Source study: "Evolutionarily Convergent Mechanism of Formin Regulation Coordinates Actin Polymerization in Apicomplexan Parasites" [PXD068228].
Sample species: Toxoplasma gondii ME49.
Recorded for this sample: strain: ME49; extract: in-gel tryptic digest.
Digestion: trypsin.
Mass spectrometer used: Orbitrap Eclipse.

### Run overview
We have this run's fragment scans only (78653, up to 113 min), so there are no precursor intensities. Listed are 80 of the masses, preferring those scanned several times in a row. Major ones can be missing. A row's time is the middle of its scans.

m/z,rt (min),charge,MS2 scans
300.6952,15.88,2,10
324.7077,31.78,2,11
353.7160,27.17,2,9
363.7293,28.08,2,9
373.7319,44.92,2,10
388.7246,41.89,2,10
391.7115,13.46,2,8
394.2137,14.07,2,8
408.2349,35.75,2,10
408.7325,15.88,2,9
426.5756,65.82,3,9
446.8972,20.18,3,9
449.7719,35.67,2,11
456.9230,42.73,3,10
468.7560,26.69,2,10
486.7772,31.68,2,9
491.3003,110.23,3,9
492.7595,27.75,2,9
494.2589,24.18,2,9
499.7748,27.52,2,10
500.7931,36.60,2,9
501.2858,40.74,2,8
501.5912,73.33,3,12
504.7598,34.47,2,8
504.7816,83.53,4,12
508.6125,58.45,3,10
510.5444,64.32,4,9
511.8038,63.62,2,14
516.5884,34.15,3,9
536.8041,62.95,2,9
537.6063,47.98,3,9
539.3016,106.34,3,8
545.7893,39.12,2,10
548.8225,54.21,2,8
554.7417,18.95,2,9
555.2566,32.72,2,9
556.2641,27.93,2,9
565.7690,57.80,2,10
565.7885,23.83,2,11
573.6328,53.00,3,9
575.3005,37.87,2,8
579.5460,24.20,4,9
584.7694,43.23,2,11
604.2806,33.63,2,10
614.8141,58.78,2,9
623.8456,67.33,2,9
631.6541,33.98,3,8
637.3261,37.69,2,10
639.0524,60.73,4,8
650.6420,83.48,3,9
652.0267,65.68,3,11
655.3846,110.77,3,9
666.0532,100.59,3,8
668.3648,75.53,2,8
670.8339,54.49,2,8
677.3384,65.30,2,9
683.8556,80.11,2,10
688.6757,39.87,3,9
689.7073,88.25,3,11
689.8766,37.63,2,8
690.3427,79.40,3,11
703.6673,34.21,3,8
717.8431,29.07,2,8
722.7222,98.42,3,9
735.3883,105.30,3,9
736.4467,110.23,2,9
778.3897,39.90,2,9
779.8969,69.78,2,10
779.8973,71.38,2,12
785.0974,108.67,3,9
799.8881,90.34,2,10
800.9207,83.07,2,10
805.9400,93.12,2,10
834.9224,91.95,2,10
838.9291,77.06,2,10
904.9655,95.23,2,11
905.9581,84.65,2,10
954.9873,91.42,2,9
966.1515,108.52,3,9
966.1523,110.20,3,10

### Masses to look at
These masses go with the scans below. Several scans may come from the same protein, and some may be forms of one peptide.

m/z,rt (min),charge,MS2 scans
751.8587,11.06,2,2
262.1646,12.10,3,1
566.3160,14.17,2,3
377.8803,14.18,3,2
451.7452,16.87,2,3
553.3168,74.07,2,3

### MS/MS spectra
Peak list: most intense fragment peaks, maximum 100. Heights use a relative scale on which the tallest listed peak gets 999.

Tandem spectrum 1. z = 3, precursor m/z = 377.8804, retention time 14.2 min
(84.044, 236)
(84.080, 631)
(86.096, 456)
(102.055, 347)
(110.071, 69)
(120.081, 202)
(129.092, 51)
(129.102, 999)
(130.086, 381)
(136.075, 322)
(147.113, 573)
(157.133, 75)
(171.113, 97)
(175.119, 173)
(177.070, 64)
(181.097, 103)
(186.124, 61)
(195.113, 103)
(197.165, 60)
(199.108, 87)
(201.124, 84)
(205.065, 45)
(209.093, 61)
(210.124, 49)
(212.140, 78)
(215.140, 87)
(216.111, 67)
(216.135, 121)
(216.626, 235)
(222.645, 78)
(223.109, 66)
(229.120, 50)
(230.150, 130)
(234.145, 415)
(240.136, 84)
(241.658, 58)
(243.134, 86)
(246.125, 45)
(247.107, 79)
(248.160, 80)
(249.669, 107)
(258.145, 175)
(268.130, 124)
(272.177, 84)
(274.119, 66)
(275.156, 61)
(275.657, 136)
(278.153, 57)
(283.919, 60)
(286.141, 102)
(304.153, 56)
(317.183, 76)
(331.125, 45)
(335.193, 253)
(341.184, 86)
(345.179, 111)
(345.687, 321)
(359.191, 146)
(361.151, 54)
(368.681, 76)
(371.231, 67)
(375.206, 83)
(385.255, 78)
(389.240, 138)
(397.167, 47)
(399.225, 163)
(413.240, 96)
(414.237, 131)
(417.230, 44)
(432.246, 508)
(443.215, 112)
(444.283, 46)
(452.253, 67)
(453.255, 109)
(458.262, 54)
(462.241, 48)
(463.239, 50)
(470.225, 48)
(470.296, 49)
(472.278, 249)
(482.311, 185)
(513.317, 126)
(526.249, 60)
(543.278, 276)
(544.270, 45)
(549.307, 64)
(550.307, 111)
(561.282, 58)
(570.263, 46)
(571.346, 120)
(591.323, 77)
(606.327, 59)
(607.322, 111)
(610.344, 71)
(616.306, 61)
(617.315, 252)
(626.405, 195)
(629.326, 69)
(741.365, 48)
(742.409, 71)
Rank 1: TKELVEPTSK [near certain, 99%]
From: MAG1 (MAG1, S8F4K6)
Peak assignments:
  129.10 y1-H2O
  84.08 imm K-NH3
  147.11 y1
  432.25 y4
  86.10 imm L/I
  234.15 y2
  130.09 y1-NH3
  102.06 imm E
  543.28 y5-H2O
  335.19 y3
  472.28 b4
  84.04 imm E-H2O
  216.63 y4 2+
  399.23 b7 2+
  359.19 b3
  414.24 y4-H2O
  230.15 b2
  268.13 int PTS-H2O
  216.14 y2-H2O
  571.35 b5
  286.14 int PTS
  341.18 b3-H2O
  212.14 b2-H2O
  317.18 y3-H2O
  371.23 int KEL
  561.28 y5
  470.30 int KELV
  444.28 a4

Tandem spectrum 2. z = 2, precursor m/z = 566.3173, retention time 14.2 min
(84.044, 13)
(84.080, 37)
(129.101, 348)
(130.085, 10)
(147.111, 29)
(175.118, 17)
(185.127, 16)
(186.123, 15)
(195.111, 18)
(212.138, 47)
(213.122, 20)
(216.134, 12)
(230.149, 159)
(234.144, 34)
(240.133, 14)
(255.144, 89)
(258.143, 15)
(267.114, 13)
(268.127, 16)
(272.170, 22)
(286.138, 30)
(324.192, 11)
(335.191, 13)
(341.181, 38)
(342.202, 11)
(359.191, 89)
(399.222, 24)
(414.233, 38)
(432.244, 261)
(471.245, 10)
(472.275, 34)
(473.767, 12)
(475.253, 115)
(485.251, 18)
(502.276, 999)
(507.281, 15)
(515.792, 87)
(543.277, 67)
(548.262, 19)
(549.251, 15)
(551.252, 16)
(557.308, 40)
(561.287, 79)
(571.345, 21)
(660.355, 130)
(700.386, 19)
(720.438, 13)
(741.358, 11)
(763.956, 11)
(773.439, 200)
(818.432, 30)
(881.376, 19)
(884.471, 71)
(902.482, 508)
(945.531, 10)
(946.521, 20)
The same neutral mass as scan 1, at another charge and at about the same time. Shared peaks include that scan's b4, b5, b7 2+, y1, y2, y3, y4 and y5.
Rank 1: TKELVEPTSK [near certain, 99%]
From: MAG1 (MAG1, S8F4K6)
Peak assignments:
  902.48 y8
  129.10 y1-H2O
  432.24 y4
  773.44 y7
  230.15 b2
  660.36 y6
  359.19 b3
  515.79 y9 2+
  561.29 y5
  884.47 y8-H2O
  543.28 y5-H2O
  212.14 b2-H2O
  557.31 prec-H2O 2+
  341.18 b3-H2O
  414.23 y4-H2O
  84.08 imm K-NH3
  234.14 y2
  472.28 b4
  286.14 int PTS
  147.11 y1
  399.22 b7 2+
  571.35 b5
  213.12 b2-NH3
  700.39 b6
  268.13 int PTS-H2O
  258.14 int KE
  507.28 y9-NH3 2+
  240.13 int KE-H2O
  84.04 imm E-H2O
  335.19 y3
  216.13 y2-H2O
  342.20 int ELV
  324.19 int ELV-H2O
  130.09 y1-NH3
  471.25 int ELVE

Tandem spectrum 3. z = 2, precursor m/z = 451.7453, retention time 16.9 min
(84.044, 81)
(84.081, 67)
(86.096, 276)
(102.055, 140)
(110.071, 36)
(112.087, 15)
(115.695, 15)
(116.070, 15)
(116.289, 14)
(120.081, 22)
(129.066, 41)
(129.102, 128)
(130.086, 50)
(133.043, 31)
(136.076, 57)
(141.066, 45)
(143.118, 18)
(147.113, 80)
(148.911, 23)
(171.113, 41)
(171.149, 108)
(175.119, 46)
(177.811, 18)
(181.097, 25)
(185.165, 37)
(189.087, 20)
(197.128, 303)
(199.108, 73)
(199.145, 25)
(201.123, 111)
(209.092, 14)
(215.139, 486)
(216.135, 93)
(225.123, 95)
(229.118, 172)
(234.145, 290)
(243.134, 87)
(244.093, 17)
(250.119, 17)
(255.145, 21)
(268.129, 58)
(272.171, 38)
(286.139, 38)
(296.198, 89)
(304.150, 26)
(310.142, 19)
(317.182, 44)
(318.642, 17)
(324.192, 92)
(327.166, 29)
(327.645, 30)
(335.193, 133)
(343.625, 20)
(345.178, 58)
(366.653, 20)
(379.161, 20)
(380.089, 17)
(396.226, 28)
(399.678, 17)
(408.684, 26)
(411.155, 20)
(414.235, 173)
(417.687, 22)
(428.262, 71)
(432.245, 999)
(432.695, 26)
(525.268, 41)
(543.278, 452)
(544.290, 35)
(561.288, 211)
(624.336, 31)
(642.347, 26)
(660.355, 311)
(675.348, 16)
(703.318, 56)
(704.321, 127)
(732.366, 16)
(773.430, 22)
Relative to scan 1, the neutral mass is about 229.14 Da lighter. Shared peaks include that scan's y1, y2, y3, y4 and y5. Shifted by that mass: that scan's b4 to 243.13 (b2 here).
Rank 1: ELVEPTSK [near certain, 99%]
From: MAG1 (MAG1, S8F4K6)
Peak assignments:
  432.25 y4
  215.14 a2
  543.28 y5-H2O
  660.36 y6
  234.15 y2
  86.10 imm L/I
  561.29 y5
  414.24 y4-H2O
  229.12 int VE
  102.06 a1
  335.19 y3
  129.10 y1-H2O
  201.12 int VE-CO
  225.12 b2-H2O
  216.14 y2-H2O
  324.19 b3-H2O
  243.13 b2
  84.04 imm E-H2O
  147.11 y1
  199.11 int PT
  84.08 imm K-NH3
  268.13 int PTS-H2O
  130.09 y1-NH3
  317.18 y3-H2O
  171.11 int PT-CO
  286.14 int PTS
  642.35 y6-H2O
  181.10 int PT-H2O
  189.09 int TS

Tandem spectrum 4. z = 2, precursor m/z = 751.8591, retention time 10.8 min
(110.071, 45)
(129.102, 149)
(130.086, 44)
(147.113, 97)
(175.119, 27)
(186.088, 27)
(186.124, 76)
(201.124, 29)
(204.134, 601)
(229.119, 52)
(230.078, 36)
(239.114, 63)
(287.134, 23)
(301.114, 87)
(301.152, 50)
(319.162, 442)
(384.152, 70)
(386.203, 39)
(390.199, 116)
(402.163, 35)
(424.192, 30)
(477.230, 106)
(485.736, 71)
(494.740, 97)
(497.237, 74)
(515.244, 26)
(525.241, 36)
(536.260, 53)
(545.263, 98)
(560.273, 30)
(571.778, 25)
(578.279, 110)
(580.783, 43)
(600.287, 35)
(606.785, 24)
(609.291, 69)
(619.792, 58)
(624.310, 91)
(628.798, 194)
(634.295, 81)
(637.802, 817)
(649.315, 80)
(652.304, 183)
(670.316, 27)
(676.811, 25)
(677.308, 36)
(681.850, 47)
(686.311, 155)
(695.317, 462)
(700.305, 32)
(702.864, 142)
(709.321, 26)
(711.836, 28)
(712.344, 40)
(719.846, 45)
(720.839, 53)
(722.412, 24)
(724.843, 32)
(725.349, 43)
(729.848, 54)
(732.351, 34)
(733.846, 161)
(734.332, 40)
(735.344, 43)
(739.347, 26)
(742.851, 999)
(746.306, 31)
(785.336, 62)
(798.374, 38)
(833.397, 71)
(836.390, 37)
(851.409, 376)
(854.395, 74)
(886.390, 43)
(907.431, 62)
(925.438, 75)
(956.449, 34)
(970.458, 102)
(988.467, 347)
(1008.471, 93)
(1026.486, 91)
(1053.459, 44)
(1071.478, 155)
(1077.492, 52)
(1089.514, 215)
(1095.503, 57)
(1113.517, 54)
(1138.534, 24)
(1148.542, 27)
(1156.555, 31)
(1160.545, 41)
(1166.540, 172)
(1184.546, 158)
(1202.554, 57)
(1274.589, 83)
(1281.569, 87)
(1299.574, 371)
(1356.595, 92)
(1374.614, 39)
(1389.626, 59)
Rank 1: DLDEGARPSSGVDGK [toss-up, 45%] or DLDEGRAPSSGVDGK [toss-up, 40%]
The peaks leave doubt about the order of one residue pair.
From: Uncharacterized protein (TGME49_264140, S8GMR7), if the peptide is right
Peak assignments (best match):
  742.85 prec-H2O 2+
  637.80 y13 2+
  204.13 y2
  319.16 y3
  1299.57 b13
  628.80 y13-H2O 2+
  1166.54 b12-H2O
  1184.55 b12
  129.10 y1-H2O
  545.26 y6-NH3
  147.11 y1
  1356.60 b14
  1281.57 b13-H2O
  1274.59 y13
  649.32 y7
  186.12 y2-H2O
  854.40 b8
  229.12 b2
  301.15 y3-H2O
  130.09 y1-NH3
  836.39 b8-H2O
  1156.56 a12
  201.12 a2
  739.35 b7-H2O
  571.78 y12-NH3 2+

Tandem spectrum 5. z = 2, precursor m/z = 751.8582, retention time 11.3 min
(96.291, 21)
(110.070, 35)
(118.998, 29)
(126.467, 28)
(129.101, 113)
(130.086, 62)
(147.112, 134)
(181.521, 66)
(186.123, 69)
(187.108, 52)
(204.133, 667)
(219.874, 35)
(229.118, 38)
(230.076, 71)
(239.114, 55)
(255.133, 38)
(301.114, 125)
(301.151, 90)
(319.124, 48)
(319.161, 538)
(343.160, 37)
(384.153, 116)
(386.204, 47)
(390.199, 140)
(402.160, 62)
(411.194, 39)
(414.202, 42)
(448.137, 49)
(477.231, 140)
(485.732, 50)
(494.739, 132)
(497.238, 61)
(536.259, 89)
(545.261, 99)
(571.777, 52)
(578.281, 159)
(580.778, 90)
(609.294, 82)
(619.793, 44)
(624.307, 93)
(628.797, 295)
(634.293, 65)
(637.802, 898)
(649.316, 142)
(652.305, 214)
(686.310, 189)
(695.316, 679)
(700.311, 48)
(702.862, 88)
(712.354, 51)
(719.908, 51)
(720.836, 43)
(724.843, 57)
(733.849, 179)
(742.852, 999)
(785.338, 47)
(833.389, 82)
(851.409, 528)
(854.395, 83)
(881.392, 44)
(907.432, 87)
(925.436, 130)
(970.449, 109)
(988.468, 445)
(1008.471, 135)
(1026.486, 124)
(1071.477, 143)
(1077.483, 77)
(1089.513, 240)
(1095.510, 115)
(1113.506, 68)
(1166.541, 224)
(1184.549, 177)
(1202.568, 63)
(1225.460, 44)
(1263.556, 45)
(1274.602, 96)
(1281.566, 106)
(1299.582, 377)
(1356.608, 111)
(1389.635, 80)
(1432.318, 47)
Rank 1: DLDEGARPSSGVDGK [toss-up, 55%] or DLDEGRAPSSGVDGK [long shot, 30%]
The peaks leave doubt about the order of one residue pair.
From: Uncharacterized protein (TGME49_264140, S8GMR7), if the peptide is right
Peak assignments (best match):
  742.85 prec-H2O 2+
  637.80 y13 2+
  204.13 y2
  319.16 y3
  1299.58 b13
  628.80 y13-H2O 2+
  1166.54 b12-H2O
  1184.55 b12
  649.32 y7
  147.11 y1
  129.10 y1-H2O
  1356.61 b14
  1281.57 b13-H2O
  545.26 y6-NH3
  1274.60 y13
  301.15 y3-H2O
  854.40 b8
  186.12 y2-H2O
  130.09 y1-NH3
  571.78 y12-NH3 2+
  187.11 y2-NH3
  229.12 b2

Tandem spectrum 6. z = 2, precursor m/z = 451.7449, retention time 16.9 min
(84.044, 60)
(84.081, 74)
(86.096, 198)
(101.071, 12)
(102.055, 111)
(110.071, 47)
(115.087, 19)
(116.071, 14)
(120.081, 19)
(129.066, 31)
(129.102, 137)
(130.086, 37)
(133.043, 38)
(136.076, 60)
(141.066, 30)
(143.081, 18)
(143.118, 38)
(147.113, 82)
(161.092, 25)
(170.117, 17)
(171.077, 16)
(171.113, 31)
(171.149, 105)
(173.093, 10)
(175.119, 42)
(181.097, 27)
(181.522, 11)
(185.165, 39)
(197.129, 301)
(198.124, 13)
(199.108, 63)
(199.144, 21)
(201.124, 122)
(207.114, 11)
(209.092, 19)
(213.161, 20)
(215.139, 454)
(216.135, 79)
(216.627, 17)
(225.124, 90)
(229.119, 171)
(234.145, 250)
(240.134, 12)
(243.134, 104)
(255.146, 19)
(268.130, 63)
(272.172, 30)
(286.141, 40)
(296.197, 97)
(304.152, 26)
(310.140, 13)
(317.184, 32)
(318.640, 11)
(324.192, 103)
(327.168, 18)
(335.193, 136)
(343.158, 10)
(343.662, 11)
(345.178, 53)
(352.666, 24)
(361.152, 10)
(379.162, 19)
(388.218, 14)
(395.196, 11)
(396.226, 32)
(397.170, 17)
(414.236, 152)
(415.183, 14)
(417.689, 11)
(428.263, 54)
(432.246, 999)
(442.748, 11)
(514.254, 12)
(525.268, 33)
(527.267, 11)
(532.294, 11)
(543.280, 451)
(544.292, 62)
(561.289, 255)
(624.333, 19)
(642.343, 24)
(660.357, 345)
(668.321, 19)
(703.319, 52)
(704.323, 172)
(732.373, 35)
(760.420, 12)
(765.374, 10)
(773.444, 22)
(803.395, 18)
Same precursor as scan 3 and at about the same time. The peaks in common include scan 3's b2, y1, y2, y3, y4, y5 and y6.
Rank 1: ELVEPTSK [near certain, 99%]
From: MAG1 (MAG1, S8F4K6)
Peak assignments:
  432.25 y4
  215.14 a2
  543.28 y5-H2O
  660.36 y6
  561.29 y5
  234.15 y2
  86.10 imm L/I
  229.12 int VE
  414.24 y4-H2O
  129.10 y1-H2O
  335.19 y3
  201.12 int VE-CO
  102.06 a1
  243.13 b2
  324.19 b3-H2O
  225.12 b2-H2O
  147.11 y1
  216.14 y2-H2O
  84.08 imm K-NH3
  199.11 int PT
  268.13 int PTS-H2O
  84.04 imm E-H2O
  286.14 int PTS
  185.17 int LV-CO
  130.09 y1-NH3
  317.18 y3-H2O
  171.11 int PT-CO
  181.10 int PT-H2O
  642.34 y6-H2O
  773.44 y7
  213.16 int LV
  216.63 y4 2+
  415.18 int EPTS

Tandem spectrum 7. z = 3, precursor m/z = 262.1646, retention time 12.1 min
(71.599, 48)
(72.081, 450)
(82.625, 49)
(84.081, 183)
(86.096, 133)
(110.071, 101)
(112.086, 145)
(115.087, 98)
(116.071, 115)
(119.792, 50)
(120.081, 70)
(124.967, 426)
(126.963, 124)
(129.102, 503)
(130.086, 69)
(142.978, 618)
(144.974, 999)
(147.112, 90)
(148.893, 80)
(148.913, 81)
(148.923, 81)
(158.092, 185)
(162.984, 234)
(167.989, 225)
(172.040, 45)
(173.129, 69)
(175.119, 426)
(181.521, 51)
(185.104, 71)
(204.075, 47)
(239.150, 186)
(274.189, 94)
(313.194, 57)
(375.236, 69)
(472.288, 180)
Rank 1: GRVPLSR [toss-up, 40%]
From: Uncharacterized protein (TGME49_264140, S8GMR7), if the peptide is right
Peak assignments:
  72.08 imm V
  175.12 y1
  158.09 y1-NH3
  472.29 y4
  112.09 imm R-NH3
  86.10 imm L/I
  375.24 y3
  313.19 b3

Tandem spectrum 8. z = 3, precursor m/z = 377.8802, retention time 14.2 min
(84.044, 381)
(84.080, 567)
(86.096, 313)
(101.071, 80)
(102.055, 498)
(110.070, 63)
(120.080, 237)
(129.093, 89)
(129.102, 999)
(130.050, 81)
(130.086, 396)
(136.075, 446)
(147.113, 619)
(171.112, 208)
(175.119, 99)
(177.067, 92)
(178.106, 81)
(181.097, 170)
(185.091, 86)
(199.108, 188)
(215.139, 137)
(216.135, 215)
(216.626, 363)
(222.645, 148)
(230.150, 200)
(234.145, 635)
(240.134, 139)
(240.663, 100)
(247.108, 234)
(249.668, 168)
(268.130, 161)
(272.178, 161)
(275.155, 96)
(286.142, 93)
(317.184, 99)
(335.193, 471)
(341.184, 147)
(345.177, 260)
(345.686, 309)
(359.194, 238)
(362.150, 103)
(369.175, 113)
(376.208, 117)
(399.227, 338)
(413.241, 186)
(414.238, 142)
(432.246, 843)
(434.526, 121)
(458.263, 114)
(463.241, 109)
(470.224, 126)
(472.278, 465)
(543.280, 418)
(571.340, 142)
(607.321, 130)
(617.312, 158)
The same precursor as scan 1 and at about the same time. The peaks in common include scan 1's b4, b5, b7 2+, y1, y2, y3, y4 and y4 2+.
Rank 1: TKELVEPTSK [near certain, 99%]
From: MAG1 (MAG1, S8F4K6)
Peak assignments:
  129.10 y1-H2O
  432.25 y4
  234.15 y2
  147.11 y1
  84.08 imm K-NH3
  102.06 imm E
  335.19 y3
  472.28 b4
  543.28 y5-H2O
  130.09 y1-NH3
  84.04 imm E-H2O
  216.63 y4 2+
  399.23 b7 2+
  86.10 imm L/I
  359.19 b3
  216.14 y2-H2O
  171.11 int PT-CO
  230.15 b2
  199.11 int PT
  181.10 int PT-H2O
  268.13 int PTS-H2O
  341.18 b3-H2O
  571.34 b5
  414.24 y4-H2O
  317.18 y3-H2O
  286.14 int PTS

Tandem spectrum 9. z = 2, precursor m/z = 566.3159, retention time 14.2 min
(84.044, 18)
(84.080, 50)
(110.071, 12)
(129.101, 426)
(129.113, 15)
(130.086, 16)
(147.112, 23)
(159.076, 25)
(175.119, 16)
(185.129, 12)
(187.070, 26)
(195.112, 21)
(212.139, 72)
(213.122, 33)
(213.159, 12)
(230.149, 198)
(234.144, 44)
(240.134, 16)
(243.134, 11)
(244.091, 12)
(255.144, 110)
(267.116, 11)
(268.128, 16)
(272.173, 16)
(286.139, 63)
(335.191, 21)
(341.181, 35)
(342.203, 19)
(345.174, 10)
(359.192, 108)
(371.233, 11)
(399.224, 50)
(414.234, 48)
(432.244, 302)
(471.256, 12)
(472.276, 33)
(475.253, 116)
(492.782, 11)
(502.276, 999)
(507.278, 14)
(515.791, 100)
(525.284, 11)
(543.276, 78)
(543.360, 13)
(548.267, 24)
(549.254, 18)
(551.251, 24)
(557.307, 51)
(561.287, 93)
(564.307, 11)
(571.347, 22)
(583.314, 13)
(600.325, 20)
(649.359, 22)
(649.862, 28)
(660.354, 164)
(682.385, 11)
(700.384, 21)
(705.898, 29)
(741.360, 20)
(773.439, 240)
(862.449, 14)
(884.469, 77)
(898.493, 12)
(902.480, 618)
Same neutral mass as scan 8, at another charge and at about the same time. The peaks in common include that scan's b3, b4, b5, b7 2+, y1, y2, y3 and y4.
Rank 1: TKELVEPTSK [near certain, 99%]
From: MAG1 (MAG1, S8F4K6)
Peak assignments:
  902.48 y8
  129.10 y1-H2O
  432.24 y4
  773.44 y7
  230.15 b2
  660.35 y6
  359.19 b3
  515.79 y9 2+
  561.29 y5
  543.28 y5-H2O
  884.47 y8-H2O
  212.14 b2-H2O
  286.14 int PTS
  557.31 prec-H2O 2+
  399.22 b7 2+
  84.08 imm K-NH3
  414.23 y4-H2O
  234.14 y2
  341.18 b3-H2O
  472.28 b4
  213.12 b2-NH3
  147.11 y1
  571.35 b5
  335.19 y3
  700.38 b6
  342.20 int ELV
  84.04 imm E-H2O
  130.09 y1-NH3
  268.13 int PTS-H2O
  507.28 y9-NH3 2+
  898.49 b8
  213.16 int LV
  243.13 int EL

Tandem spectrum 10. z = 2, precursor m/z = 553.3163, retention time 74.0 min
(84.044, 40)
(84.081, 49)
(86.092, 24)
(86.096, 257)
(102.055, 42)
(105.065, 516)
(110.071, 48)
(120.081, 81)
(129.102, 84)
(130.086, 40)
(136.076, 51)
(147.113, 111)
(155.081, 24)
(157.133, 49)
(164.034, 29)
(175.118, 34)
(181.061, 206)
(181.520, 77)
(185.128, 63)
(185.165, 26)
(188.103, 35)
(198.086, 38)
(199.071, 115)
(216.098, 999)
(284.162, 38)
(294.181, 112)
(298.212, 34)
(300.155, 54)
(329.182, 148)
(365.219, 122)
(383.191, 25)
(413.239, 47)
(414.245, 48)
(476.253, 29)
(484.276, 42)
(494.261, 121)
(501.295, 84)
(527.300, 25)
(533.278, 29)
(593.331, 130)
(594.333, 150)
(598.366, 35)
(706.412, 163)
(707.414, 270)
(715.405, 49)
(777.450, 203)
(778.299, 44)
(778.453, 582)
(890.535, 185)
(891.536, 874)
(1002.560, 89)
Rank 1: SQLALVEAFK [near certain, 99%]
From: MAG1 (MAG1, S8F4K6)
Peak assignments:
  216.10 b2
  86.10 imm L/I
  777.45 y7
  890.54 y8
  706.41 y6
  329.18 b3
  593.33 y5
  365.22 y3
  494.26 y4
  199.07 b2-NH3
  294.18 y2
  147.11 y1
  129.10 y1-H2O
  120.08 imm F
  185.13 int LA
  300.16 int VEA
  157.13 int LA-CO
  84.08 imm K-NH3
  413.24 int ALVE
  102.06 imm E
  84.04 imm E-H2O
  130.09 y1-NH3
  198.09 b2-H2O
  188.10 a2
  298.21 int LAL
  476.25 y4-H2O
  383.19 b4-NH3

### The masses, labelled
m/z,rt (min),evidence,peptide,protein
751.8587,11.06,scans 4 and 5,DLDEGARPSSGVDGK (uncertain),"Uncharacterized protein (S8GMR7), if the peptide is right"
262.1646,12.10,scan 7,GRVPLSR (only a guess),"Uncharacterized protein (S8GMR7), if the peptide is right"
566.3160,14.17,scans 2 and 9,TKELVEPTSK,MAG1
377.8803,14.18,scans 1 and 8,TKELVEPTSK,MAG1
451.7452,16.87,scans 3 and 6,ELVEPTSK,MAG1
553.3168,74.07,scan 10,SQLALVEAFK,MAG1

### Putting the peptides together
- Scans 1, 2, 3, 6, 8, 9 and 10: 3 peptides of MAG1 (MAG1, S8F4K6). These scans cover residues 409-418 and 429-438 of its 452 residues.